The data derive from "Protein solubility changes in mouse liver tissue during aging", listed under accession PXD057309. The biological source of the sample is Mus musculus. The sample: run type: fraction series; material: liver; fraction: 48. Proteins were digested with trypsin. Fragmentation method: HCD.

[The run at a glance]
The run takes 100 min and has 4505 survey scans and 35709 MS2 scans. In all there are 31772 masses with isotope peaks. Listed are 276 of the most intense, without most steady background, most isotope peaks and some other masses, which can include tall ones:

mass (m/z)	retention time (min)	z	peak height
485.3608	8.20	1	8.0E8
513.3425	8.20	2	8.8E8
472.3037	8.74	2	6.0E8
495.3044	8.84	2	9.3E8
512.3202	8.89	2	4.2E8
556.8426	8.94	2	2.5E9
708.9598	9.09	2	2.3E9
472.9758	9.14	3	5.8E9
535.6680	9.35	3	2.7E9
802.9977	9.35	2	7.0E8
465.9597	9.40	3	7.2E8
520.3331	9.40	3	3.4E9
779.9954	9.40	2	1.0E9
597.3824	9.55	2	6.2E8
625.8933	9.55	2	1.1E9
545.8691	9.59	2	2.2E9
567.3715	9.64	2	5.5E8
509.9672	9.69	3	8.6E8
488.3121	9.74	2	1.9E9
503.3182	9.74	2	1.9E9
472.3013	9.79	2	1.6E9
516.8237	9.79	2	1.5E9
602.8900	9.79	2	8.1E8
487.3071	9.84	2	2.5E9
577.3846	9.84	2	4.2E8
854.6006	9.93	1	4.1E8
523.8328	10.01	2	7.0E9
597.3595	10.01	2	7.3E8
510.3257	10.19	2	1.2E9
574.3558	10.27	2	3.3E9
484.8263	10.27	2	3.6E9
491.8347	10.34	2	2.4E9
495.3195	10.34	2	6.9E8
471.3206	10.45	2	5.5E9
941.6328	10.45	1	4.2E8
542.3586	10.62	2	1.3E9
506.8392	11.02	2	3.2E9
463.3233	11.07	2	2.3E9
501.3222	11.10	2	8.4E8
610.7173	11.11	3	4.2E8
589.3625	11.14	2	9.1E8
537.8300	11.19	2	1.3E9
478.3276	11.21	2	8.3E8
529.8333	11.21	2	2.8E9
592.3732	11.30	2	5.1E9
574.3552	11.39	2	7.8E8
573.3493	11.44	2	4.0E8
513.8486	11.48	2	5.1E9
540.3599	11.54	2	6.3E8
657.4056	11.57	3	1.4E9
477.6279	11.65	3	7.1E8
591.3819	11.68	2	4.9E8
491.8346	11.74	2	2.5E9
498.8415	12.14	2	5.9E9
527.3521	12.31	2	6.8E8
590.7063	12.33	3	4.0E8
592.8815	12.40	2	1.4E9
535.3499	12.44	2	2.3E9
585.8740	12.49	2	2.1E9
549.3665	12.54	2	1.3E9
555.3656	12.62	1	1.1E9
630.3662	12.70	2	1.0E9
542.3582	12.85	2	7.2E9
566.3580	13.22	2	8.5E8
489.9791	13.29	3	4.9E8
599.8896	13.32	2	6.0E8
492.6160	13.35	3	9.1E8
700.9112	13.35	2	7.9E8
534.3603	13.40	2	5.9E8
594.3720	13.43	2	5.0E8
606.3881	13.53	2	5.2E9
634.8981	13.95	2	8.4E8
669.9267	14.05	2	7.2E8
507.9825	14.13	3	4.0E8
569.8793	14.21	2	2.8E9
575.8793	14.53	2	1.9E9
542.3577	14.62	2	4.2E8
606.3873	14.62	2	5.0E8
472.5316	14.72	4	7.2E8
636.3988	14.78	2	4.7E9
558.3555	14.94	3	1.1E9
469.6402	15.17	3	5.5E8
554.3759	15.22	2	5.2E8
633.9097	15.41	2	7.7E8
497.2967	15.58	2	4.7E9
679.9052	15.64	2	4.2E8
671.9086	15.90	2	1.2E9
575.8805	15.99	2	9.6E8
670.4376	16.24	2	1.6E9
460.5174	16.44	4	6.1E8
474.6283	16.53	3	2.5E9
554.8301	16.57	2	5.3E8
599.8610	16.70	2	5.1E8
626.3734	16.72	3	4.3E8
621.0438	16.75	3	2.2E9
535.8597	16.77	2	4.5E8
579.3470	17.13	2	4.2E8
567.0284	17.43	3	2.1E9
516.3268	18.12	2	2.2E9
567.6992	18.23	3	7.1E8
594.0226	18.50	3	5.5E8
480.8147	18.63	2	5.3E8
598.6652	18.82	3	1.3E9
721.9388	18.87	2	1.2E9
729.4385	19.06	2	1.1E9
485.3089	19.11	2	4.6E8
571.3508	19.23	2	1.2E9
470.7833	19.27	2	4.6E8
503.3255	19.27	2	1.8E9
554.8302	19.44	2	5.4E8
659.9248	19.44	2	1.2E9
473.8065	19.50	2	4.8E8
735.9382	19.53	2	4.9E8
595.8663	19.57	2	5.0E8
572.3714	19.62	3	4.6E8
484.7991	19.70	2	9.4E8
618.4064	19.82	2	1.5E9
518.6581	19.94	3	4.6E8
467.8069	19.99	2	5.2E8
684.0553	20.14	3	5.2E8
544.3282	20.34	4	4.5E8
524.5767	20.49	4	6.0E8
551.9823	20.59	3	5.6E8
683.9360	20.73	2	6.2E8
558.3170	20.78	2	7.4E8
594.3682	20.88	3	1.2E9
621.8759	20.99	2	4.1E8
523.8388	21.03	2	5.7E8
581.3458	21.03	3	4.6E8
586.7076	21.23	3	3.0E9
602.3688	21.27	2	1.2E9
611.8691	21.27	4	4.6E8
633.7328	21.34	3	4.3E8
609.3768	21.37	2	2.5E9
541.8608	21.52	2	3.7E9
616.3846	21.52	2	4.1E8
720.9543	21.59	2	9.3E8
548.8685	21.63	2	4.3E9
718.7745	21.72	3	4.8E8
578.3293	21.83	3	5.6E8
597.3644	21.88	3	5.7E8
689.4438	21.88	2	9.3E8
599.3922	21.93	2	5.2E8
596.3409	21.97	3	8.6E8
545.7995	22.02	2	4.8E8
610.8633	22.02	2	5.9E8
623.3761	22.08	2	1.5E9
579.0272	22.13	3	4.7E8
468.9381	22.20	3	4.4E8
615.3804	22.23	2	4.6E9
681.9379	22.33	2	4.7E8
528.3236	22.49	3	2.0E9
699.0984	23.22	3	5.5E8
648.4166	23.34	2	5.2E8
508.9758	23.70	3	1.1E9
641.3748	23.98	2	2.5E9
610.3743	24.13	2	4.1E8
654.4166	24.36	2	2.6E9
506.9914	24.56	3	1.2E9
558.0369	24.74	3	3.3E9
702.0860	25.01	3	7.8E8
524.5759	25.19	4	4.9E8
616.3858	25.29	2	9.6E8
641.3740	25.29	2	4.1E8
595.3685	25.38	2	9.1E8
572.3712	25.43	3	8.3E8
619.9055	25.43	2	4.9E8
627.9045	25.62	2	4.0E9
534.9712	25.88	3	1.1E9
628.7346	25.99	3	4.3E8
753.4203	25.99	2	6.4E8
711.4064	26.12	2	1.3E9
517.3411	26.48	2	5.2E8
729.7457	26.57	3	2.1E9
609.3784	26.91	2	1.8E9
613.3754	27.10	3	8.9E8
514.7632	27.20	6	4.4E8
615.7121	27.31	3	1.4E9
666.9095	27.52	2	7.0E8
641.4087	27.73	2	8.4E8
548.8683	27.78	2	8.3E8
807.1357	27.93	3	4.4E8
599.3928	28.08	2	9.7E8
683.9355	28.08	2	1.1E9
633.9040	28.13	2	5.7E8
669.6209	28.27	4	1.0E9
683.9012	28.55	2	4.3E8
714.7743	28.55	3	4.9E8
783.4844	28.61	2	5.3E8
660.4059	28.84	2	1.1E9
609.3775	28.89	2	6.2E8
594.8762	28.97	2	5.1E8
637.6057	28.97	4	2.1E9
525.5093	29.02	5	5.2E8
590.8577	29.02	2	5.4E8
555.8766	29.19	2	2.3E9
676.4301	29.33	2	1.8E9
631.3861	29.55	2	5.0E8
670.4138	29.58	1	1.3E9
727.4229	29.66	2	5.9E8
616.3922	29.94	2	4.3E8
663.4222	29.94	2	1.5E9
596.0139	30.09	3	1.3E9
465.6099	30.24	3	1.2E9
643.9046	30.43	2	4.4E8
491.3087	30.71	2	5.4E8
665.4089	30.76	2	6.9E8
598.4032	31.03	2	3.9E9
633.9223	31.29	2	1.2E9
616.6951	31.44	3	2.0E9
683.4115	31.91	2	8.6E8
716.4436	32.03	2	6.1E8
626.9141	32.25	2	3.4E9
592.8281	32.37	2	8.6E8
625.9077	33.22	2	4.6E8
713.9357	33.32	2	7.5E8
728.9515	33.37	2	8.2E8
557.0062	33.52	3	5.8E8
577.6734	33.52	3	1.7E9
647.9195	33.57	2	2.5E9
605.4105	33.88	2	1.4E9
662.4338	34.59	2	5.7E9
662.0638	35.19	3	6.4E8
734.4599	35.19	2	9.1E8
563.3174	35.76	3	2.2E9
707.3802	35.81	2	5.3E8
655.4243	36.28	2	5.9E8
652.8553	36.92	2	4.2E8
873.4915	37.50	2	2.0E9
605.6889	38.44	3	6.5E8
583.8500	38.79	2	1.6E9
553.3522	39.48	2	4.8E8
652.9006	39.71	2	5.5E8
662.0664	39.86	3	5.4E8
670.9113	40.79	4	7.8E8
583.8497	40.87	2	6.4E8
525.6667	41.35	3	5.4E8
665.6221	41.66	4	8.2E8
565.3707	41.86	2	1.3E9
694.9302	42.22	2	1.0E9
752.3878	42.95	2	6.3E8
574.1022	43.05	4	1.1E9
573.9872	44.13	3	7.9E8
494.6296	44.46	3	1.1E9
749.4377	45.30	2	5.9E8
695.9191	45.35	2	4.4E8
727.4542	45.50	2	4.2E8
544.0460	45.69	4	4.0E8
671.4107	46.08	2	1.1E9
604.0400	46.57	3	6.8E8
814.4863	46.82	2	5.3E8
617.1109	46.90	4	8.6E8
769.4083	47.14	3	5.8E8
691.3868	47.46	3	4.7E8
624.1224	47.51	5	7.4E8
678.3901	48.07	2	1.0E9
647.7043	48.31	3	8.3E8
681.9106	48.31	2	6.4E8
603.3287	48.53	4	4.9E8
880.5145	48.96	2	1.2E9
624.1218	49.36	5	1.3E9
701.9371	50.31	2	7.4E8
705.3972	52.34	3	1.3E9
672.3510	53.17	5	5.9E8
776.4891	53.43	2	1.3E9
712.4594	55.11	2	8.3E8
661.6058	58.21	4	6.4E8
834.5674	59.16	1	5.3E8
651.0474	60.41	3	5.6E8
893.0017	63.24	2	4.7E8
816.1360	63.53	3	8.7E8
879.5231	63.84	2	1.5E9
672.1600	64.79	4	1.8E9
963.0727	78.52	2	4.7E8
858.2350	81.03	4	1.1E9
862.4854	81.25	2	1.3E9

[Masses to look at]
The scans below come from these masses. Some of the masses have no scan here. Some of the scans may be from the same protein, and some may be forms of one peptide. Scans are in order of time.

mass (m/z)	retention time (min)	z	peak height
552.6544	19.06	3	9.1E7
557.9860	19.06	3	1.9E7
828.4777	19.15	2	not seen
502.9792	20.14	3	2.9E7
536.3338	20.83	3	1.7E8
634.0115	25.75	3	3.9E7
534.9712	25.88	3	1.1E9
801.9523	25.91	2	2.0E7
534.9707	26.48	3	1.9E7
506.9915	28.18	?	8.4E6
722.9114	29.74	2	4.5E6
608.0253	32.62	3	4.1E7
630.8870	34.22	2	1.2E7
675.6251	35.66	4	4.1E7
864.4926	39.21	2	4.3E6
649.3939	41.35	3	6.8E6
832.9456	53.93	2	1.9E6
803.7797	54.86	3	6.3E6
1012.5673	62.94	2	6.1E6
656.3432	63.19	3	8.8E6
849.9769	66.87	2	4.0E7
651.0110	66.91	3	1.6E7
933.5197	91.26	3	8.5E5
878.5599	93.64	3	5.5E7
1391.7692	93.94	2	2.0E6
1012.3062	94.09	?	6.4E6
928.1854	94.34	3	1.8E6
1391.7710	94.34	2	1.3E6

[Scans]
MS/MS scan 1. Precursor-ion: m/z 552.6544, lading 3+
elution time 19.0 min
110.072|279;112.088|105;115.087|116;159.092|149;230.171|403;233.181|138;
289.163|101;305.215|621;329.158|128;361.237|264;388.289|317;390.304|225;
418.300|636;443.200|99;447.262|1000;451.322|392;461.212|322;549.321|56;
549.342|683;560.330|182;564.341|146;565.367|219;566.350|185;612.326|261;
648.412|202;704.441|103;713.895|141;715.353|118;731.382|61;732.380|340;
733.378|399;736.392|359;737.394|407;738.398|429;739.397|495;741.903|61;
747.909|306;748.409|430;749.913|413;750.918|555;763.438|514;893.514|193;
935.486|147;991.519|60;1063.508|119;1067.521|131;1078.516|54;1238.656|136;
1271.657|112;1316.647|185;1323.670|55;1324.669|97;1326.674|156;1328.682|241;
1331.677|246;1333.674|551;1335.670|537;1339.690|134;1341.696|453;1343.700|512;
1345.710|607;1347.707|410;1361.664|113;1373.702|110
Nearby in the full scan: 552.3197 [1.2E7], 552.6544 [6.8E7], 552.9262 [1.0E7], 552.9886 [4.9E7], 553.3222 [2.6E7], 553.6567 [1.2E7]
Peptide: (tmtpro)-LMVDGDRNK(tmtpro)
Match probability: 0.99
Protein: Plastin-3 (Pls3, Q99K51)
Peak annotations: 112.09 (immonium R-NH3), 305.22 (intact tag), 329.16 (internal-GDR), 361.24 (y3++), 390.30 (a1), 418.30 (b1), 443.20 (internal-GDRN), 447.26 (y5++), 451.32 (y1), 549.34 (b2), 565.37 (y2), 648.41 (b3), 704.44 (y3-NH3), 763.44 (b4), 893.51 (y5), 935.49 (b6), 991.52 (y6-NH3), 1238.66 (y8)

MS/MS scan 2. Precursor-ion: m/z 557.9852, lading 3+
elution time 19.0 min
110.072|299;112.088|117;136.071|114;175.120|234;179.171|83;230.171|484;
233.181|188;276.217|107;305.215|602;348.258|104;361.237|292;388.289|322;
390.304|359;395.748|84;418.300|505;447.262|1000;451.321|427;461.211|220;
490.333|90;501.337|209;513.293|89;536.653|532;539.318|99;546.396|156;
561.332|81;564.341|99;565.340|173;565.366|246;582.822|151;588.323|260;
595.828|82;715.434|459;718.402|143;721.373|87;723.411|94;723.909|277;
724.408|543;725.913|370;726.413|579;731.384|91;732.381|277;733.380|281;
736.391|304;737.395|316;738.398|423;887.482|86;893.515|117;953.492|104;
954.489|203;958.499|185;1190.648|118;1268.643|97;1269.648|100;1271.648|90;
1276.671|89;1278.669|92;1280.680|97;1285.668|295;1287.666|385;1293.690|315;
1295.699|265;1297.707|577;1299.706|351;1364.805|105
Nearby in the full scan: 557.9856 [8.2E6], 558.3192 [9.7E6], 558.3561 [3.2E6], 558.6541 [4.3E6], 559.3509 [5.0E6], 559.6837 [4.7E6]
Relative to scan 1, this peptide measures about 15.99 Da heavier. Recurring here: scan 1's b1, y1, y2, y3++, y5 and y5++. Shifted by that mass: that scan's b2 to 565.34.
Peptide: (tmtpro)-LM(ox)VDGDRNK(tmtpro)
Match probability: 0.99
Protein: Plastin-3 (Pls3, Q99K51)
Peak annotations: 112.09 (immonium R-NH3), 305.22 (intact tag), 361.24 (y3++), 390.30 (a1), 418.30 (b1), 447.26 (y5++), 451.32 (y1), 501.34 (b2-CH4SO), 536.65 (parent-CH4SO+++), 565.34 (b2), 565.37 (y2), 715.43 (b4-CH4SO), 887.48 (b6-CH4SO), 893.52 (y5), 1190.65 (y8-CH4SO)

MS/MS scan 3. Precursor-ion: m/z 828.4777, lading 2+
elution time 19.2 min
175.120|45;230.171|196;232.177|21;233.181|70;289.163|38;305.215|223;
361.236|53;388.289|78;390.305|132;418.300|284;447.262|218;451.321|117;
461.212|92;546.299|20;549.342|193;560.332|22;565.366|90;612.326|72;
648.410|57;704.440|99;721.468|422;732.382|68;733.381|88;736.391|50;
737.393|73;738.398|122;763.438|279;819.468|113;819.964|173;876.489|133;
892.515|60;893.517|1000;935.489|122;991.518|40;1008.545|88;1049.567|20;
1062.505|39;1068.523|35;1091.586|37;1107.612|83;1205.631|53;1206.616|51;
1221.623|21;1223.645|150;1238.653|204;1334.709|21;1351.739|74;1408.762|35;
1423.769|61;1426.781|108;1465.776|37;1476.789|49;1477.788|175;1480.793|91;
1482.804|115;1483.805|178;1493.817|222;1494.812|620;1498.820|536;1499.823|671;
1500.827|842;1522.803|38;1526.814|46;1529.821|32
The same neutral mass as scan 1, at another charge and at about the same time. The peaks in common include scan 1's b3, b4, b6, y1, y2, y5, y5++ and y8.
Peptide: (tmtpro)-LMVDGDRNK(tmtpro)
Match probability: 0.99
Protein: Plastin-3 (Pls3, Q99K51)
Peak annotations: 305.22 (intact tag), 390.31 (a1), 418.30 (b1), 447.26 (y5++), 451.32 (y1), 546.30 (b7++), 549.34 (b2), 565.37 (y2), 648.41 (b3), 704.44 (y3-NH3), 721.47 (y3), 763.44 (b4), 819.47 (parent-H2O++), 819.96 (parent-NH3++), 876.49 (y5-NH3), 893.52 (y5), 935.49 (b6), 991.52 (y6-NH3), 1008.55 (y6), 1091.59 (b7), 1107.61 (y7), 1205.63 (b8), 1221.62 (y8-NH3), 1238.65 (y8)

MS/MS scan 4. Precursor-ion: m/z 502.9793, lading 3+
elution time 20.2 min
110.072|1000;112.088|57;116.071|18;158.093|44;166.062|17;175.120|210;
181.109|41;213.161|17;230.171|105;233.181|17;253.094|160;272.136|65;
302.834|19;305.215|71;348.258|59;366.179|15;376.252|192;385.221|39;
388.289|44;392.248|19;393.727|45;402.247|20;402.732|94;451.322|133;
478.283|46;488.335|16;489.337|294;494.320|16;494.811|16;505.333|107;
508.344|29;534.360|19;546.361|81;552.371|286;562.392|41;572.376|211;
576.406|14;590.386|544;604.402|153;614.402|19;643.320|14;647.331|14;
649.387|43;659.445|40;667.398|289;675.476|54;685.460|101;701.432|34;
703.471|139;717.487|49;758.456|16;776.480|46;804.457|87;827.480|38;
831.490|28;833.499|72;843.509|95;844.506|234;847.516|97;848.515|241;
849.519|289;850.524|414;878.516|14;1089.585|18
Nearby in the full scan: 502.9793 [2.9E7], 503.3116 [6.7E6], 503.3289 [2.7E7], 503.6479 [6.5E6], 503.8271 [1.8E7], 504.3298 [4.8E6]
Peptide: (tmtpro)-ALTIHDTK(tmtpro)
Match probability: 0.99
Protein: Ubiquitin-like modifier-activating enzyme 6 (Uba6, Q8C7R4)
Peak annotations: 110.07 (immonium H), 253.09 (internal-HD), 305.22 (intact tag), 348.26 (a1), 366.18 (internal-IHD), 376.25 (b1), 393.73 (y4-H2O++), 402.73 (y4++), 451.32 (y1), 478.28 (b6++), 489.34 (b2), 534.36 (y2-H2O), 552.37 (y2), 562.39 (a3), 572.38 (b3-H2O), 590.39 (b3), 649.39 (y3-H2O), 667.40 (y3), 675.48 (a4), 685.46 (b4-H2O), 703.47 (b4), 804.46 (y4)

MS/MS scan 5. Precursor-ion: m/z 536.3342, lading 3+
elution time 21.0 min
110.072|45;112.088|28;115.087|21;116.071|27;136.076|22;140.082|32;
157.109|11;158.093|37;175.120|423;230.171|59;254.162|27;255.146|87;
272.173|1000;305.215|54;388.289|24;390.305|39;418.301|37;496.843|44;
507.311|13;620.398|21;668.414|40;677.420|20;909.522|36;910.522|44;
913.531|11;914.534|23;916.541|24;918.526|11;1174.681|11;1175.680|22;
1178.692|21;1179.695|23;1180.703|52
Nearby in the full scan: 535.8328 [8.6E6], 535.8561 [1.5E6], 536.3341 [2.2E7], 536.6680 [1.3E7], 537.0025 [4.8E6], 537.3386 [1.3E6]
Peptide: (tmtpro)-IK(tmtpro)AAVEDPR
Match probability: 0.65
Protein: Dihydrolipoyllysine-residue succinyltransferase component of 2-oxoglutarate dehydrogenase complex, mitochondrial (Dlst, Q9D2G2), if the peptide is right
Peak annotations: 112.09 (immonium R-NH3), 157.11 (y1-H2O), 158.09 (y1-NH3), 175.12 (y1), 254.16 (y2-H2O), 255.15 (y2-NH3), 272.17 (y2), 305.22 (intact tag), 390.31 (a1), 418.30 (b1), 496.84 (b4++), 668.41 (b7++)

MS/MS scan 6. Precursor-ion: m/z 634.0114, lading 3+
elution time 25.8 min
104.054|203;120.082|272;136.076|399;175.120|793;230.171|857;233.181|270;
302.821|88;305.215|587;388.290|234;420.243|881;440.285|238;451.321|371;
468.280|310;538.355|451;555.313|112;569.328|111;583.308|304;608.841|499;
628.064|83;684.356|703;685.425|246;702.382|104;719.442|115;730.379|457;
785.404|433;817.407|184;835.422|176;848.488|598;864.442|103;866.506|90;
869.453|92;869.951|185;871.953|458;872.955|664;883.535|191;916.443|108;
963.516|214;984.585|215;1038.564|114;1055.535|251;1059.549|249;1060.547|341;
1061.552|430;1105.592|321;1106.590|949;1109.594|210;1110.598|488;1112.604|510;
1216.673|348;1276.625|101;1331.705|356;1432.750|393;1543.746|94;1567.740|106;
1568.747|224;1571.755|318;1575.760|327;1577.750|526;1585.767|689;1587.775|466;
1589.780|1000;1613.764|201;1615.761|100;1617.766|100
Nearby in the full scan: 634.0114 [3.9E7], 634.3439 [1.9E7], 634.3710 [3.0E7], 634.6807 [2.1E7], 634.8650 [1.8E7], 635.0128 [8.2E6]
Peptide: (tmtpro)-YTDTMTFK(tmtpro)ER
Match probability: 0.99
Protein: UDP-glucuronosyltransferase 1A9 (Ugt1a9, Q62452)
Peak annotations: 104.05 (immonium M), 120.08 (immonium F), 136.08 (immonium Y), 175.12 (y1), 305.22 (intact tag), 440.29 (a1), 468.28 (b1), 569.33 (b2), 608.84 (y7++), 684.36 (b3), 719.44 (y3-NH3), 785.40 (b4), 866.51 (y4-NH3), 883.54 (y4), 916.44 (b5), 984.59 (y5), 1216.67 (y7), 1331.71 (y8), 1432.75 (y9)

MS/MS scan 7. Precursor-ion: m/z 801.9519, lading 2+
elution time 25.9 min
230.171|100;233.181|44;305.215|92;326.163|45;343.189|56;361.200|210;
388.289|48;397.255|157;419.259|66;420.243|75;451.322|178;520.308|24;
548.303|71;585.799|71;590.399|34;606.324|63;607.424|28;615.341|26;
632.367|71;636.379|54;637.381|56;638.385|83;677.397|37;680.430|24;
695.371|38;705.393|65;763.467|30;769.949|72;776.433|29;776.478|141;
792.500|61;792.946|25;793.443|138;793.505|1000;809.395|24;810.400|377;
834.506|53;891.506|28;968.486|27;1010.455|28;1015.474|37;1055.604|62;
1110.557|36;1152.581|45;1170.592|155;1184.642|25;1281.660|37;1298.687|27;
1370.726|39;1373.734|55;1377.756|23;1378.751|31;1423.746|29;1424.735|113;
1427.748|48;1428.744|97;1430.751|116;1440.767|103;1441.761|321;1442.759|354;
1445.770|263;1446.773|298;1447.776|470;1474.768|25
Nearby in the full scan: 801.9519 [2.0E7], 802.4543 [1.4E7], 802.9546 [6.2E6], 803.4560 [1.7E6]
Peptide: (tmtpro)-NEFDWRK(tmtpro)
Match probability: 0.99
Protein: Epoxide hydrolase 1 (Ephx1, Q9D379)
Peak annotations: 305.22 (intact tag), 419.26 (b1), 451.32 (y1), 520.31 (a2), 548.30 (b2), 590.40 (y2-NH3), 607.42 (y2), 695.37 (b3), 776.48 (y3-NH3), 792.95 (parent-H2O++), 793.44 (parent-NH3++), 793.51 (y3), 810.40 (b4), 891.51 (y4-NH3), 1055.60 (y5), 1152.58 (b6), 1184.64 (y6)

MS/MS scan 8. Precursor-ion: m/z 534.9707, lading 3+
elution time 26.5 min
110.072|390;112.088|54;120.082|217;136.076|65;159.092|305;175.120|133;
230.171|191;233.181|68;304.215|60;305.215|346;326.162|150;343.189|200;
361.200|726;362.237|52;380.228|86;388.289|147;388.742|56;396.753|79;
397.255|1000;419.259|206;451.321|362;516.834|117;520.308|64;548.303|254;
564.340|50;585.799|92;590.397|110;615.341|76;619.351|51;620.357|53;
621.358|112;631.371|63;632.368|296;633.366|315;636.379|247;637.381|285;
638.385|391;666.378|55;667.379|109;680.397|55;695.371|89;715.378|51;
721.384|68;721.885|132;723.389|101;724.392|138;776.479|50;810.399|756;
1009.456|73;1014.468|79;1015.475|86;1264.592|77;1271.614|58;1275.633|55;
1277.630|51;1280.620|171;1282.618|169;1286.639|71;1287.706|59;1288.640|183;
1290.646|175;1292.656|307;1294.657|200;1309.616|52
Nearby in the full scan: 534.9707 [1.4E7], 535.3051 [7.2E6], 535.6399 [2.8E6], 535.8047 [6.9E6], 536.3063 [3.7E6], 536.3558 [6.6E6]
Same neutral mass as scan 7, in a different charge state. The peaks in common include that scan's b1, b2, b3, b4 and y1.
Peptide: (tmtpro)-NEFDWRK(tmtpro)
Match probability: 0.99
Protein: Epoxide hydrolase 1 (Ephx1, Q9D379)
Peak annotations: 112.09 (immonium R-NH3), 120.08 (immonium F), 159.09 (immonium W), 304.22 (y2++), 305.22 (intact tag), 388.74 (y3-NH3++), 397.26 (y3++), 419.26 (b1), 451.32 (y1), 520.31 (a2), 548.30 (b2), 590.40 (y2-NH3), 667.38 (a3), 695.37 (b3), 776.48 (y3-NH3), 810.40 (b4)

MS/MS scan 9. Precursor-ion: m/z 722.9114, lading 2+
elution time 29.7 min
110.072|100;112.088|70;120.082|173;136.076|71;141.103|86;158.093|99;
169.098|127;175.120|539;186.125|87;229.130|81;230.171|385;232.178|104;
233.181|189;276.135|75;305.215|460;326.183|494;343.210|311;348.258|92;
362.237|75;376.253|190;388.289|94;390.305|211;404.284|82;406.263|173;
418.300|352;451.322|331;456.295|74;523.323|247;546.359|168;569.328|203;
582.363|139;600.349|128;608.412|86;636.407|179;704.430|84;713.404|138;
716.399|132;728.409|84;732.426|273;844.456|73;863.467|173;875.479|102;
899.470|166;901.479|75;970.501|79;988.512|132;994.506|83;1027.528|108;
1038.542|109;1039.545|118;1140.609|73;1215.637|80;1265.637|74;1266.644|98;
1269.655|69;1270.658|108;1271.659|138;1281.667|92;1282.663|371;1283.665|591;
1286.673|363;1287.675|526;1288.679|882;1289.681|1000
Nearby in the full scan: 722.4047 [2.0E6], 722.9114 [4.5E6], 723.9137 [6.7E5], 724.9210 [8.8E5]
Peptide: (tmtpro)-TYFQGSLPAR selected as M+1
Match probability: 0.90
Protein: 2-iminobutanoate/2-iminopropanoate deaminase (Rida, P52760)
Peak annotations: 112.09 (immonium R-NH3), 120.08 (immonium F), 136.08 (immonium Y), 158.09 (y1-NH3), 175.12 (y1), 229.13 (y2-NH3), 305.22 (intact tag), 326.18 (y3-NH3), 343.21 (y3), 406.26 (b1), 456.30 (y4), 569.33 (b2), 600.35 (y6), 713.40 (parent-H2O++), 716.40 (b3), 728.41 (y7), 844.46 (b4), 875.48 (y8), 901.48 (b5), 970.50 (b6-H2O), 988.51 (b6), 1038.54 (y9), 1039.55 (y9 M+1)
Further peaks fit a co-eluting peptide: (tmtpro)-LQGEMMK(tmtpro)/2 at m/z 722.91, with 451.32 (y1), 546.36 (b2), 582.36 (y2), 732.43 (b4), 863.47 (b5), 899.47 (y5), 994.51 (b6), 1027.53 (y6)

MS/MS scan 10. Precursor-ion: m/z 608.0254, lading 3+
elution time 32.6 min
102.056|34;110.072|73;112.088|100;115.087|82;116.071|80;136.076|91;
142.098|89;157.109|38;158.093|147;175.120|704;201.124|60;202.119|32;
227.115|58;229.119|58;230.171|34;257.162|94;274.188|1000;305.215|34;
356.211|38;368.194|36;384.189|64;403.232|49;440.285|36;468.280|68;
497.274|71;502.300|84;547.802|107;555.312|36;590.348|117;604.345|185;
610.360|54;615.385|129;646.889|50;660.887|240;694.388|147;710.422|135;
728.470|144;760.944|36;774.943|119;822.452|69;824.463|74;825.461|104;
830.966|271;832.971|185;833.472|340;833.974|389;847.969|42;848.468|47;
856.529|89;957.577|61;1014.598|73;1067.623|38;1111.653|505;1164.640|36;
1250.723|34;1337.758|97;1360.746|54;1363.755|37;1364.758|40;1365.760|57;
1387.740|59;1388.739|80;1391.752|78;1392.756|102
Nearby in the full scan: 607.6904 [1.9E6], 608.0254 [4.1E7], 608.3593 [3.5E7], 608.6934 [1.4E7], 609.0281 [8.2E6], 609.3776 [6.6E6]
Peptide: (tmtpro)-YSRPGTQLLVEVR
Match probability: 0.99
Protein: Aminomethyltransferase, mitochondrial (Amt, Q8CFA2)
Peak annotations: 102.06 (immonium E), 112.09 (immonium R-NH3), 136.08 (immonium Y), 157.11 (y1-H2O), 158.09 (y1-NH3), 175.12 (y1), 201.12 (internal-VE-CO), 202.12 (y3++), 229.12 (internal-VE), 257.16 (y2-NH3), 274.19 (y2), 305.22 (intact tag), 356.21 (b3++), 384.19 (internal-PGTQ), 403.23 (y3), 440.29 (a1), 468.28 (b1), 497.27 (internal-PGTQL), 502.30 (y4), 547.80 (b7++), 555.31 (b2), 604.35 (b8++), 610.36 (internal-PGTQLL), 615.39 (y5), 660.89 (b9++), 694.39 (b3-NH3), 710.42 (b10++), 728.47 (y6), 774.94 (b11++), 848.47 (b5-NH3), 856.53 (y7), 957.58 (y8), 1014.60 (y9), 1111.65 (y10), 1250.72 (y11-NH3), 1337.76 (y12-NH3)

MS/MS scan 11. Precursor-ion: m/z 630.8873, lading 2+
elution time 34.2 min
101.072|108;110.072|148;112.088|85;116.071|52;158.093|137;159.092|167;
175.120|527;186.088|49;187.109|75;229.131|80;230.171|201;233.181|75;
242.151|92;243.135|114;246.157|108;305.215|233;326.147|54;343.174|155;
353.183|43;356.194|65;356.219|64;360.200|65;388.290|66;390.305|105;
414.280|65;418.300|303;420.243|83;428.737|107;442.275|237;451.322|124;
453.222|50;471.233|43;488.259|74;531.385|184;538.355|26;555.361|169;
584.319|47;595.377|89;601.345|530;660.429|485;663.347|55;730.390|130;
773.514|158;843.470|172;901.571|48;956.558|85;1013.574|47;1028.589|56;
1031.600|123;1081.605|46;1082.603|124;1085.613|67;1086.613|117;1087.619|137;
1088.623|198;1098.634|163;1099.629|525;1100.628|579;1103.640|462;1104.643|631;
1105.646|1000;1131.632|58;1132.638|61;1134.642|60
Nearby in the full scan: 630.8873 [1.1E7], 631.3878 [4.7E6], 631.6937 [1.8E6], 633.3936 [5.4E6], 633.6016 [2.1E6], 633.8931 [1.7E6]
Peptide: (tmtpro)-LLELQNAR
Match probability: 0.99
Protein: Threonine--tRNA ligase, mitochondrial (Tars2, Q3UQ84)
Peak annotations: 101.07 (immonium Q), 112.09 (immonium R-NH3), 158.09 (y1-NH3), 175.12 (y1), 229.13 (y2-NH3), 246.16 (y2), 305.22 (intact tag), 343.17 (y3-NH3), 356.19 (internal-LQN), 356.22 (internal-LEL), 360.20 (y3), 390.31 (a1), 418.30 (b1), 471.23 (y4-NH3), 488.26 (y4), 531.39 (b2), 584.32 (y5-NH3), 601.35 (y5), 660.43 (b3), 730.39 (y6), 773.51 (b4), 843.47 (y7), 901.57 (b5)

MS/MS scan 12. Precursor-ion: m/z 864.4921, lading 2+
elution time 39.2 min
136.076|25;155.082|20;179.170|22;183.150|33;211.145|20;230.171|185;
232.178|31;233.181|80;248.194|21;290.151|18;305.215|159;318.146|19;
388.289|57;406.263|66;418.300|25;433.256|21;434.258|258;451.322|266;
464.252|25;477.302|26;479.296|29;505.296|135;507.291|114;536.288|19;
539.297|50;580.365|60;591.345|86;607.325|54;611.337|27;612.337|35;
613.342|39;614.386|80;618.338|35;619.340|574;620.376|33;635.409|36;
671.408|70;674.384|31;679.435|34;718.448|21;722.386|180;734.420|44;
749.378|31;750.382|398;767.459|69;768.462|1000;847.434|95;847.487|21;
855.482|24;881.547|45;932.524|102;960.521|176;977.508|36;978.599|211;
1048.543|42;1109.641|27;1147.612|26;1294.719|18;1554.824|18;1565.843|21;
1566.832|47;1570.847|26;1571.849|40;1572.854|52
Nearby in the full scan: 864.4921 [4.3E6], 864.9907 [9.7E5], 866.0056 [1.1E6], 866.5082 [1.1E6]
Peptide: (tmtpro)-EANMPLPGYK(tmtpro)
Match probability: 0.99
Protein: Plastin-3 (Pls3, Q99K51)
Peak annotations: 136.08 (immonium Y), 155.08 (internal-PG), 183.15 (internal-PL-CO), 211.15 (internal-PL), 305.22 (intact tag), 318.15 (internal-PGY), 406.26 (a1), 434.26 (b1), 451.32 (y1), 477.30 (a2), 505.30 (b2), 591.35 (a3), 614.39 (y2), 619.34 (b3), 671.41 (y3), 722.39 (a4), 750.38 (b4), 768.46 (y4), 847.43 (b5), 855.48 (parent-H2O++), 881.55 (y5), 932.52 (a6), 960.52 (b6), 978.60 (y6), 1109.64 (y7), 1294.72 (y9)

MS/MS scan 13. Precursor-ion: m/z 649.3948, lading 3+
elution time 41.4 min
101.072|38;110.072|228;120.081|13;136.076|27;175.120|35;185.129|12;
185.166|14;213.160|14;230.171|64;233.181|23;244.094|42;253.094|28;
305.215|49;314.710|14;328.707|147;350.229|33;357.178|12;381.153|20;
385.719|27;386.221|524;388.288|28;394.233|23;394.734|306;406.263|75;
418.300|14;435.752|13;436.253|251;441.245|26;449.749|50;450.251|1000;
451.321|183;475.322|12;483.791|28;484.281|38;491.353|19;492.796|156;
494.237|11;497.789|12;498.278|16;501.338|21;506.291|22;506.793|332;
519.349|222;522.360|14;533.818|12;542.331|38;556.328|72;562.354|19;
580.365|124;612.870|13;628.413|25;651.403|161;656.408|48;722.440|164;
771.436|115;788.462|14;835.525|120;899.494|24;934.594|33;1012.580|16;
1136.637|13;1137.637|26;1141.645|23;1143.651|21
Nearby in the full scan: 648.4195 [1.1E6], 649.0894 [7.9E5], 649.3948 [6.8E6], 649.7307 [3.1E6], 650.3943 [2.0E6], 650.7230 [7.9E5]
Peptide: (tmtpro)-TLHDQLVLAAEK(tmtpro)
Match probability: 0.99
Protein: Angiotensinogen (Agt, P11859)
Peak annotations: 101.07 (immonium Q), 110.07 (immonium H), 185.13 (internal-LA), 185.17 (internal-LV-CO), 213.16 (internal-LV), 244.09 (internal-DQ), 253.09 (internal-HD), 305.22 (intact tag), 328.71 (b3++), 357.18 (internal-DQL), 381.15 (internal-HDQ), 386.22 (b4++), 406.26 (b1), 441.25 (b5-H2O++), 450.25 (b5++), 451.32 (y1), 491.35 (a2), 494.24 (internal-LHDQ), 497.79 (b6-H2O++), 498.28 (b6-NH3++), 501.34 (b2-H2O), 506.79 (b6++), 519.35 (b2), 556.33 (b7++), 562.35 (y2-H2O), 580.37 (y2), 612.87 (b8++), 628.41 (a3), 651.40 (y3), 656.41 (b3), 722.44 (y4), 771.44 (b4), 835.53 (y5), 899.49 (b5), 934.59 (y6), 1012.58 (b6)

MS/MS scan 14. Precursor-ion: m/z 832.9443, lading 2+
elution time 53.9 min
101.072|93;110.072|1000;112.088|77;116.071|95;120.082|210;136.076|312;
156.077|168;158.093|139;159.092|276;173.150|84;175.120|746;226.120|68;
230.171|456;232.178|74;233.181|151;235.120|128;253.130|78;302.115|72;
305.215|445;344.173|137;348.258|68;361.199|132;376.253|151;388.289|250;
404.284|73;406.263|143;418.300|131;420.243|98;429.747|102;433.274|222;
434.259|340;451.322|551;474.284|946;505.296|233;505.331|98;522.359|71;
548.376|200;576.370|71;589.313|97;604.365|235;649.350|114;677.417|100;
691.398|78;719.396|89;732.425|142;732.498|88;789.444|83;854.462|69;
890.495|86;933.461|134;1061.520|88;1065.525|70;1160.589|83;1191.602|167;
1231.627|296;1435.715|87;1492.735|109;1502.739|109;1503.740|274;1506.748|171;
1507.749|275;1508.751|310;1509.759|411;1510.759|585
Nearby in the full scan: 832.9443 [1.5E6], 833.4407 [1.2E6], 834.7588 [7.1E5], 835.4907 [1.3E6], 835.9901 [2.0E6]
Peptide: (tmtpro)-EAVQGTWDLWR
Match probability: 0.99
Protein: Serum amyloid A-4 protein (Saa4, P31532)
Peak annotations: 101.07 (immonium Q), 112.09 (immonium R-NH3), 158.09 (y1-NH3), 159.09 (immonium W), 175.12 (y1), 305.22 (intact tag), 344.17 (y2-NH3), 361.20 (y2), 406.26 (a1), 434.26 (b1), 474.28 (y3), 505.30 (b2), 576.37 (a3), 589.31 (y4), 604.37 (b3), 732.43 (b4), 789.44 (b5), 890.50 (b6), 933.46 (y7), 1061.52 (y8), 1160.59 (y9), 1191.60 (b8), 1231.63 (y10)

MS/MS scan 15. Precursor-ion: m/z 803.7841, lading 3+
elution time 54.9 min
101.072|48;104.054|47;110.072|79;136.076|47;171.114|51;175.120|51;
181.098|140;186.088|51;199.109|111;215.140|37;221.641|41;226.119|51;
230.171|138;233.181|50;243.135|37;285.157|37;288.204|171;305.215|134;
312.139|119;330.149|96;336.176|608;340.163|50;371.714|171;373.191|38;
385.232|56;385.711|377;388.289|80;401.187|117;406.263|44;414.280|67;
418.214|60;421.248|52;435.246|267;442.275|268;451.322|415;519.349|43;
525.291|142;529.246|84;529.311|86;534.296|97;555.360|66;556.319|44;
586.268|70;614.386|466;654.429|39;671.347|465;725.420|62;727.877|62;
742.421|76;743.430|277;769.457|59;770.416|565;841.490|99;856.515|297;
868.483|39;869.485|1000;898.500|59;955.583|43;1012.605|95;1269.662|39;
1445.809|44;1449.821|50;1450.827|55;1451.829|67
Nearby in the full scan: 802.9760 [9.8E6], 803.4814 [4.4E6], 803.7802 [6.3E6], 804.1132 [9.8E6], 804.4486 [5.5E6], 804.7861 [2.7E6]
Peptide: (tmtpro)-HNDVVPTMAQGVLEYK(tmtpro)
Match probability: 0.80
Not ruled out: (tmtpro)-HNDVVPTMAQGVIEYK(tmtpro) (0.10)
These differ only by I and L, which have the same mass.
Protein: [Pyruvate dehydrogenase (acetyl-transferring)] kinase isozyme 2, mitochondrial (Pdk2, Q9JK42) (or a close relative)
Peak annotations (top candidate): 101.07 (immonium Q), 104.05 (immonium M), 110.07 (immonium H), 136.08 (immonium Y), 171.11 (internal-PT-CO), 181.10 (internal-PT-H2O), 186.09 (internal-QG), 199.11 (internal-PT), 215.14 (internal-LE-CO), 221.64 (b1++), 243.14 (internal-LE), 285.16 (internal-QGV), 305.22 (intact tag), 312.14 (internal-PTM-H2O), 330.15 (internal-PTM), 336.18 (b3++), 385.71 (b4++), 401.19 (internal-PTMA), 414.28 (a1), 435.25 (b5++), 442.28 (b1), 451.32 (y1), 525.29 (b7-H2O++), 529.25 (internal-PTMAQ), 534.30 (b7++), 556.32 (b2), 586.27 (internal-PTMAQG), 614.39 (y2), 671.35 (b3), 725.42 (y3-H2O), 727.88 (b11++), 742.42 (a4), 743.43 (y3), 770.42 (b4), 841.49 (a5), 856.52 (y4), 869.49 (b5), 955.58 (y5), 1012.61 (y6), 1269.66 (b9)

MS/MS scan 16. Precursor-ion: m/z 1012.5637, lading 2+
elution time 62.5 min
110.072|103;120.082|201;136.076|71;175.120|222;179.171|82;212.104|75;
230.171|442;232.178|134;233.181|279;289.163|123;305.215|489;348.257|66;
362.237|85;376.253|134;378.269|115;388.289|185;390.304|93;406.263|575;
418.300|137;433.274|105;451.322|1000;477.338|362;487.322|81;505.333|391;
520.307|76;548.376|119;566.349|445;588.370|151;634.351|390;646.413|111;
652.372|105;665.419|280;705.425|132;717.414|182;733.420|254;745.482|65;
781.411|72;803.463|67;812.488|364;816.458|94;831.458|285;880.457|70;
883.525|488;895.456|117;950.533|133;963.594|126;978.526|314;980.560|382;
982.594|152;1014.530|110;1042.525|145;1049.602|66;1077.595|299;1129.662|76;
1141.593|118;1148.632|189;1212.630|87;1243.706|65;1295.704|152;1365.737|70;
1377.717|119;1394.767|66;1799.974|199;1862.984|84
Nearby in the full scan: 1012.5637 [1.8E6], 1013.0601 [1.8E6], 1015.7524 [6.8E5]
Peptide: (tmtpro)-TVM(ox)ENFVAFVDK(tmtpro)
Match probability: 0.99
Protein: Albumin (ALB, P02769, Bos taurus), a common contaminant
Peak annotations: 120.08 (immonium F), 305.22 (intact tag), 378.27 (a1), 406.26 (b1), 451.32 (y1), 477.34 (a2), 487.32 (b2-H2O), 505.33 (b2), 566.35 (y2), 588.37 (b3-CH4SO), 652.37 (b3), 665.42 (y3), 717.41 (b4-CH4SO), 781.41 (b4), 812.49 (y4), 831.46 (b5-CH4SO), 883.53 (y5), 895.46 (b5), 978.53 (b6-CH4SO), 980.56 (parent-CH4SO++), 982.59 (y6), 1014.53 (a6), 1042.53 (b6), 1077.60 (b7-CH4SO), 1129.66 (y7), 1141.59 (b7), 1148.63 (b8-CH4SO), 1212.63 (b8), 1243.71 (y8), 1295.70 (b9-CH4SO), 1394.77 (b10-CH4SO)

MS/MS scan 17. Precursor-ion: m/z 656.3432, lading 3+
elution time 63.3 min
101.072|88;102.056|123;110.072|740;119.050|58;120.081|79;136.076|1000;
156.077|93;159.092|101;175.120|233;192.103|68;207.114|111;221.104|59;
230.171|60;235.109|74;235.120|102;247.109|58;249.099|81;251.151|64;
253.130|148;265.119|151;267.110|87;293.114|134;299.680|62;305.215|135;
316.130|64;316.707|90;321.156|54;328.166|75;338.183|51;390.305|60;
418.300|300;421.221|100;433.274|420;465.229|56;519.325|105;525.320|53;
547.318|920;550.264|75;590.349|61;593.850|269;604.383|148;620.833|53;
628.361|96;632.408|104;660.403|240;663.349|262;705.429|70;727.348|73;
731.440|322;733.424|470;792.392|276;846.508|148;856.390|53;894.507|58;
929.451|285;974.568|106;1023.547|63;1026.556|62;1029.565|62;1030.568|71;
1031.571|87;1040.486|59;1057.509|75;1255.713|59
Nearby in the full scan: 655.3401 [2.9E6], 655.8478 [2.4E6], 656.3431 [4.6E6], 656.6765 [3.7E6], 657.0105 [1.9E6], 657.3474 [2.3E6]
Peptide: (tmtpro)-LWELQHEIEM(ox)YR
Match probability: 0.99
Protein: Fatty-acid amide hydrolase 1 (Faah, O08914)
Peak annotations: 101.07 (immonium Q), 102.06 (immonium E), 110.07 (immonium H), 136.08 (immonium Y), 159.09 (immonium W), 175.12 (y1), 249.10 (internal-HE-H2O), 267.11 (internal-HE), 305.22 (intact tag), 316.13 (internal-WE), 321.16 (y2-NH3), 338.18 (y2), 390.31 (a1), 418.30 (b1), 421.22 (y3-CH4SO), 550.26 (y4-CH4SO), 604.38 (b2), 620.83 (b7++), 663.35 (y5-CH4SO), 705.43 (a3), 727.35 (y5), 733.42 (b3), 792.39 (y6-CH4SO), 846.51 (b4), 856.39 (y6), 929.45 (y7-CH4SO), 974.57 (b5), 1057.51 (y8-CH4SO)

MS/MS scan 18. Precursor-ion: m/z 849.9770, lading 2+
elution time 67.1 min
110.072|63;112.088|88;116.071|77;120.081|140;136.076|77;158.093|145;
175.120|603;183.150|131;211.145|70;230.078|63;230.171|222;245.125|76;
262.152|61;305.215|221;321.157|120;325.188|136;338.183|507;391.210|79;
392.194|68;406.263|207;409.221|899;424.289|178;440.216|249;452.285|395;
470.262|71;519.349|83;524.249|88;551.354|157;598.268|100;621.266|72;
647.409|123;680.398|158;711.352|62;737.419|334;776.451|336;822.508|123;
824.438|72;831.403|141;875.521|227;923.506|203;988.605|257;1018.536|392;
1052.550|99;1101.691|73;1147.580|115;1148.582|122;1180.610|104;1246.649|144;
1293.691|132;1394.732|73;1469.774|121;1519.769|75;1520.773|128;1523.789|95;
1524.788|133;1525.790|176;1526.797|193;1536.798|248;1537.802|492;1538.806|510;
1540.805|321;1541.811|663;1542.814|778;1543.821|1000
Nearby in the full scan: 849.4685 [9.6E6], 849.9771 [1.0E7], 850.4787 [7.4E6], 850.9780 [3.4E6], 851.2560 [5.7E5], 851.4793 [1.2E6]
Peptide: (tmtpro)-TLQEVLIMEYR
Match probability: 0.99
Protein: 3-hydroxyisobutyryl-CoA hydrolase, mitochondrial (Hibch, Q8QZS1)
Peak annotations: 112.09 (immonium R-NH3), 136.08 (immonium Y), 158.09 (y1-NH3), 175.12 (y1), 305.22 (intact tag), 321.16 (y2-NH3), 338.18 (y2), 406.26 (b1), 470.26 (internal-LQEV), 519.35 (b2), 598.27 (y4), 647.41 (b3), 711.35 (y5), 776.45 (b4), 824.44 (y6), 875.52 (b5), 923.51 (y7), 988.61 (b6), 1052.55 (y8), 1101.69 (b7), 1180.61 (y9), 1293.69 (y10)

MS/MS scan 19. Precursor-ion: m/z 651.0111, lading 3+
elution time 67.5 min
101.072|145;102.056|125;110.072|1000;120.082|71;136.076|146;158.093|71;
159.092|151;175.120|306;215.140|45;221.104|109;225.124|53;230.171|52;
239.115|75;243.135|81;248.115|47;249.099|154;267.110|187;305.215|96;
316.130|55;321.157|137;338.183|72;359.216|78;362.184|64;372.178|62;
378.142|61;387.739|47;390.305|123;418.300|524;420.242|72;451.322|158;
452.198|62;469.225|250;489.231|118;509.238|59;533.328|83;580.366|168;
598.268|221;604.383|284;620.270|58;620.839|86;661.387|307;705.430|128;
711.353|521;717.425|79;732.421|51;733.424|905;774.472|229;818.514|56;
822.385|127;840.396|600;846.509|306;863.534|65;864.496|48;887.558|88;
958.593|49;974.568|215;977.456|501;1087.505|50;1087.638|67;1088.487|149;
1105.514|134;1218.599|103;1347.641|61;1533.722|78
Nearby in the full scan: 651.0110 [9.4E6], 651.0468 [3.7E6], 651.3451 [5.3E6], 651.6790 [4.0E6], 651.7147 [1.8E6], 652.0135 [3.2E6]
Compared with scan 17, the neutral mass is about 16.00 Da lighter. Recurring here: scan 17's b1, b2, b3, b4, b5, b7++, y1 and y2. Moved by the same mass: scan 17's y5 to 711.35, y6 to 840.40.
Peptide: (tmtpro)-LWELQHEIEMYR
Match probability: 0.99
Protein: Fatty-acid amide hydrolase 1 (Faah, O08914)
Peak annotations: 101.07 (immonium Q), 102.06 (immonium E), 110.07 (immonium H), 136.08 (immonium Y), 158.09 (y1-NH3), 159.09 (immonium W), 175.12 (y1), 215.14 (internal-EL-CO), 225.12 (internal-EL-H2O), 239.12 (internal-HE-CO), 243.14 (internal-EL), 249.10 (internal-HE-H2O), 267.11 (internal-HE), 305.22 (intact tag), 316.13 (internal-WE), 321.16 (y2-NH3), 338.18 (y2), 372.18 (internal-EIE), 390.31 (a1), 418.30 (b1), 452.20 (y3-NH3), 469.23 (y3), 489.23 (y7++), 509.24 (internal-HEIE), 598.27 (y4), 604.38 (b2), 620.84 (b7++), 705.43 (a3), 711.35 (y5), 733.42 (b3), 818.51 (a4), 822.39 (y6-H2O), 840.40 (y6), 846.51 (b4), 974.57 (b5), 977.46 (y7), 1087.51 (y8-H2O), 1088.49 (y8-NH3), 1105.51 (y8), 1218.60 (y9), 1347.64 (y10), 1533.72 (y11)
Further peaks fit a co-eluting peptide: (tmtpro)-DLQILAEFHEK(tmtpro)/3 at m/z 651.05, with 451.32 (y1), 533.33 (b2), 580.37 (y2), 661.39 (b3), 717.43 (y3), 774.47 (b4), 864.50 (y4), 887.56 (b5), 958.59 (b6), 1087.64 (b7)

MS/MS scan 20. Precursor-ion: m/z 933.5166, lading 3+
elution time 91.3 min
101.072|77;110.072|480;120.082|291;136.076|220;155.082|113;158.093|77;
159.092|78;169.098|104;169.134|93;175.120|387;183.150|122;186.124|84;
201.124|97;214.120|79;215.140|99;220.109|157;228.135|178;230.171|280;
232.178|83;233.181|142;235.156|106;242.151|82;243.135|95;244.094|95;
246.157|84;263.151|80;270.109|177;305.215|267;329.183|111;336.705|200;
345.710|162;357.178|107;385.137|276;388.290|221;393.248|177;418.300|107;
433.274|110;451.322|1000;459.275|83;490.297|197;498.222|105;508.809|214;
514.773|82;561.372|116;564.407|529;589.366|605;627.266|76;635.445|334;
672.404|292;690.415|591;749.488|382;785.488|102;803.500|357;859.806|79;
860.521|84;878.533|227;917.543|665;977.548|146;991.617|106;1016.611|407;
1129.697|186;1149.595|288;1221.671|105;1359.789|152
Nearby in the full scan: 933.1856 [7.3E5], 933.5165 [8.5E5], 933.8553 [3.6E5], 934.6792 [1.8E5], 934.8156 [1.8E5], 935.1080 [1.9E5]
Peptide: (tmtpro)-GAGVTLNVLEM(ox)TADDLENALK(tmtpro)
Match probability: 0.99
Protein: UDP-glucuronosyltransferase 1A9 (Ugt1a9, Q62452) (or a close relative)
Peak annotations: 186.12 (internal-NV-CO), 201.12 (internal-VT), 214.12 (internal-NV), 215.14 (internal-TL), 228.14 (internal-LN), 243.14 (internal-LE), 244.09 (internal-EN), 305.22 (intact tag), 329.18 (internal-TLN), 357.18 (internal-LEN), 433.27 (b2), 451.32 (y1), 490.30 (b3), 561.37 (a4), 564.41 (y2), 589.37 (b4), 635.45 (y3), 672.40 (b5-H2O), 690.42 (b5), 749.49 (y4), 785.49 (b6-H2O), 803.50 (b6), 860.52 (y5-H2O), 878.53 (y5), 917.54 (b7), 991.62 (y6), 1016.61 (b8), 1129.70 (b9), 1221.67 (y8)

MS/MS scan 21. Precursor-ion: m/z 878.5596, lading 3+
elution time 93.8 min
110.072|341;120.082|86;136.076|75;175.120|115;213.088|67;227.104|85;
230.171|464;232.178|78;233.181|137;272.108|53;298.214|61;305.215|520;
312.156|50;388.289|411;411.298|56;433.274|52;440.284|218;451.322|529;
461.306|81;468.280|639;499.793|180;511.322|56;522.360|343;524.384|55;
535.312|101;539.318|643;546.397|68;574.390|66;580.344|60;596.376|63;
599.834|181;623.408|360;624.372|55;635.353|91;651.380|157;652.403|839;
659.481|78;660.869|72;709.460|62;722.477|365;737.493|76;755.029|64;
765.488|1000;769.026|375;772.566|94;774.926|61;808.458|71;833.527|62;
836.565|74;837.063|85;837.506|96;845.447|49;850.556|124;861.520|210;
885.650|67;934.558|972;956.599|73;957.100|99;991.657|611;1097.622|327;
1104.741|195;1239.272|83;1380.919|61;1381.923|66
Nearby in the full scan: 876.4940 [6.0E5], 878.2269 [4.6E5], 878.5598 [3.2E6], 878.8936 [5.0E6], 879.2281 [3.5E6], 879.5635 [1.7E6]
Peptide: (tmtpro)-YALLLLLK(tmtpro)YPDVTAK(tmtpro)
Match probability: 0.99
Protein: Cytochrome P450 2C29 (Cyp2c29, Q64458)
Peak annotations: 136.08 (immonium Y), 213.09 (internal-PD), 298.21 (internal-ALL), 305.22 (intact tag), 312.16 (internal-PDV), 411.30 (internal-ALLL), 440.28 (a1), 451.32 (y1), 468.28 (b1), 511.32 (a2), 522.36 (y2), 539.32 (b2), 546.40 (internal-LK(tmtpro)), 596.38 (internal-K(tmtpro)Y), 623.41 (y3), 652.40 (b3), 659.48 (internal-LLK(tmtpro)), 709.46 (internal-LK(tmtpro)Y), 722.48 (y4), 737.49 (a4), 765.49 (b4), 769.03 (b8++), 772.57 (internal-LLLK(tmtpro)), 808.46 (internal-K(tmtpro)YPD), 837.51 (y5), 850.56 (b9++), 934.56 (y6), 956.60 (b11++), 957.10 (b11++ M+1), 991.66 (b6), 1097.62 (y7), 1104.74 (b7)

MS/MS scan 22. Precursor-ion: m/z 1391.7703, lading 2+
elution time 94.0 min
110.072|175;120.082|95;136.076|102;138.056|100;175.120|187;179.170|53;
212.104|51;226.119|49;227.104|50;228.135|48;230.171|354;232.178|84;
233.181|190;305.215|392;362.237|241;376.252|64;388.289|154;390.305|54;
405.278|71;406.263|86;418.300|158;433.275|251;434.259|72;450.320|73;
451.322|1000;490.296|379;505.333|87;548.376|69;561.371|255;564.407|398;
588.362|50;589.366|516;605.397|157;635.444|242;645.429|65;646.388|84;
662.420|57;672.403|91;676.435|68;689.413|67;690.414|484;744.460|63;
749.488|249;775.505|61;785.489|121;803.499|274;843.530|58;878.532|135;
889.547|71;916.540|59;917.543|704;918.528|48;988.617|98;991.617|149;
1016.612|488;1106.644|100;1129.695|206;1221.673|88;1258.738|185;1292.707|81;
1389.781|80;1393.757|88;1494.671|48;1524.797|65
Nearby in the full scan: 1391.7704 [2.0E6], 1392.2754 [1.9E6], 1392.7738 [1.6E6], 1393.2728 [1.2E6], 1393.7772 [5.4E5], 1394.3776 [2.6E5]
Relative to scan 20, this peptide measures about 16.00 Da lighter. The peaks in common include that scan's b9, y1, y2, y3, y4, y5, y6 and y8.
Peptide: (tmtpro)-GAGVTLNVLEMTADDLENALK(tmtpro)
Match probability: 0.99
Protein: UDP-glucuronosyltransferase 1A9 (Ugt1a9, Q62452) (or a close relative)
Peak annotations: 228.14 (internal-LN), 305.22 (intact tag), 362.24 (b1), 405.28 (a2), 433.28 (b2), 451.32 (y1), 490.30 (b3), 561.37 (a4), 564.41 (y2), 589.37 (b4), 635.44 (y3), 662.42 (a5), 672.40 (b5-H2O), 690.41 (b5), 749.49 (y4), 775.51 (a6), 785.49 (b6-H2O), 803.50 (b6), 878.53 (y5), 889.55 (a7), 917.54 (b7), 988.62 (a8), 991.62 (y6), 1016.61 (b8), 1106.64 (y7), 1129.70 (b9), 1221.67 (y8), 1258.74 (b10), 1292.71 (y9), 1389.78 (b11), 1393.76 (y10), 1524.80 (y11)

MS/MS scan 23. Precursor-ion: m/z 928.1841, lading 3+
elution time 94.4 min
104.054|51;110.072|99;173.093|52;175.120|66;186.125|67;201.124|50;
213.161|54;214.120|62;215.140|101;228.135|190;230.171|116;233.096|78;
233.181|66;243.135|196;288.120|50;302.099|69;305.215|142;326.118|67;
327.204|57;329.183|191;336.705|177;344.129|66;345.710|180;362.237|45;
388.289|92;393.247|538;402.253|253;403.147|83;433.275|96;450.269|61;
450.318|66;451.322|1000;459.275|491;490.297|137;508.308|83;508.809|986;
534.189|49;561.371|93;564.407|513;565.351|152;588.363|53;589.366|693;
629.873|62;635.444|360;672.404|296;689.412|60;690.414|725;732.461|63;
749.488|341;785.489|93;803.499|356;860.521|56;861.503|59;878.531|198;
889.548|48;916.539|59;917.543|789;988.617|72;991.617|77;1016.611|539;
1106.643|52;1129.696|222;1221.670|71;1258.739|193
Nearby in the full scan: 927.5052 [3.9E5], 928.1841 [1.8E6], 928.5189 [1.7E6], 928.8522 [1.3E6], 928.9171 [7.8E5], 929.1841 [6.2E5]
The same neutral mass as scan 22, in a different charge state and at about the same time. The peaks in common include scan 22's y1, y2, y3, y4, y5, y6, y7 and y8.
Peptide: (tmtpro)-GAGVTLNVLEMTADDLENALK(tmtpro)
Match probability: 0.99
Protein: UDP-glucuronosyltransferase 1A9 (Ugt1a9, Q62452) (or a close relative)
Peak annotations: 104.05 (immonium M), 173.09 (internal-TA), 186.13 (internal-NV-CO), 201.12 (internal-VT), 213.16 (internal-VL), 214.12 (internal-NV), 215.14 (internal-TL), 228.14 (internal-LN), 233.10 (internal-MT), 243.14 (internal-LE), 288.12 (internal-TAD), 302.10 (internal-ADD), 305.22 (intact tag), 327.20 (internal-LNV), 329.18 (internal-TLN), 362.24 (b1), 403.15 (internal-TADD), 433.28 (b2), 451.32 (y1), 490.30 (b3), 561.37 (a4), 564.41 (y2), 589.37 (b4), 635.44 (y3), 672.40 (b5-H2O), 690.41 (b5), 732.46 (y4-NH3), 749.49 (y4), 785.49 (b6-H2O), 803.50 (b6), 860.52 (y5-H2O), 861.50 (y5-NH3), 878.53 (y5), 889.55 (a7), 917.54 (b7), 988.62 (a8), 991.62 (y6), 1016.61 (b8), 1106.64 (y7), 1129.70 (b9), 1221.67 (y8), 1258.74 (b10)

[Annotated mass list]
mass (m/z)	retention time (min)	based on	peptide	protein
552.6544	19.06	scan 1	(tmtpro)-LMVDGDRNK(tmtpro)	Pls3
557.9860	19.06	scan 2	(tmtpro)-LM(ox)VDGDRNK(tmtpro)	Pls3
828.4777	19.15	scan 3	(tmtpro)-LMVDGDRNK(tmtpro)	Pls3
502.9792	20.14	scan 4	(tmtpro)-ALTIHDTK(tmtpro)	Uba6
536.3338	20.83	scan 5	(tmtpro)-IK(tmtpro)AAVEDPR (uncertain)	Dlst, if the peptide is right
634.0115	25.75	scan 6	(tmtpro)-YTDTMTFK(tmtpro)ER	Ugt1a9
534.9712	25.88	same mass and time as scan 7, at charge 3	(tmtpro)-NEFDWRK(tmtpro)	Ephx1
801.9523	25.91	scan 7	(tmtpro)-NEFDWRK(tmtpro)	Ephx1
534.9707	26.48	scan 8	(tmtpro)-NEFDWRK(tmtpro)	Ephx1
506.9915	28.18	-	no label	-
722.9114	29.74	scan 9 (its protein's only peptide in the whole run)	(tmtpro)-TYFQGSLPAR selected as M+1	Rida (rests on one peptide)
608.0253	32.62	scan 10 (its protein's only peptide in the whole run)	(tmtpro)-YSRPGTQLLVEVR	Amt (rests on one peptide)
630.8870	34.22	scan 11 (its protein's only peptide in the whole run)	(tmtpro)-LLELQNAR	Tars2 (rests on one peptide)
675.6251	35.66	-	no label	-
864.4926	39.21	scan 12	(tmtpro)-EANMPLPGYK(tmtpro)	Pls3
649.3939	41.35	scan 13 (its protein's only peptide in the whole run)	(tmtpro)-TLHDQLVLAAEK(tmtpro)	Agt (rests on one peptide)
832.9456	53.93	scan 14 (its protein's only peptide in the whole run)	(tmtpro)-EAVQGTWDLWR	Saa4 (rests on one peptide)
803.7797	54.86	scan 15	(tmtpro)-HNDVVPTMAQGVLEYK(tmtpro) (I or L uncertain)	Pdk2 (or a close relative)
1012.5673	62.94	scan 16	(tmtpro)-TVM(ox)ENFVAFVDK(tmtpro)	ALB of Bos taurus, a contaminant
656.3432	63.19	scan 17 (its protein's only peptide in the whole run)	(tmtpro)-LWELQHEIEM(ox)YR	Faah (rests on one peptide)
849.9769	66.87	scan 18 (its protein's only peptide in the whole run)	(tmtpro)-TLQEVLIMEYR	Hibch (rests on one peptide)
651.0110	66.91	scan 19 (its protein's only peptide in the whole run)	(tmtpro)-LWELQHEIEMYR	Faah (rests on one peptide)
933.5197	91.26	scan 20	(tmtpro)-GAGVTLNVLEM(ox)TADDLENALK(tmtpro)	Ugt1a9 (or a close relative)
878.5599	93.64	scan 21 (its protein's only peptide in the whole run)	(tmtpro)-YALLLLLK(tmtpro)YPDVTAK(tmtpro)	Cyp2c29 (rests on one peptide)
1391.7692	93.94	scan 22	(tmtpro)-GAGVTLNVLEMTADDLENALK(tmtpro)	Ugt1a9 (or a close relative)
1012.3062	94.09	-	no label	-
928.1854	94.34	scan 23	(tmtpro)-GAGVTLNVLEMTADDLENALK(tmtpro)	Ugt1a9 (or a close relative)
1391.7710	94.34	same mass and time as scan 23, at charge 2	(tmtpro)-GAGVTLNVLEMTADDLENALK(tmtpro)	Ugt1a9 (or a close relative)

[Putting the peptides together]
- Scans 1, 2, 3 and 12: 2 peptides of Plastin-3 (Pls3, Q99K51). These scans cover residues 43-52 and 60-68 of its 630 residues.
- Scans 6, 20, 22 and 23: 2 peptides of UDP-glucuronosyltransferase 1A9 (Ugt1a9, Q62452). These scans cover residues 195-204 and 403-423 of its 528 residues. 1 of the peptides could also come from a close relative.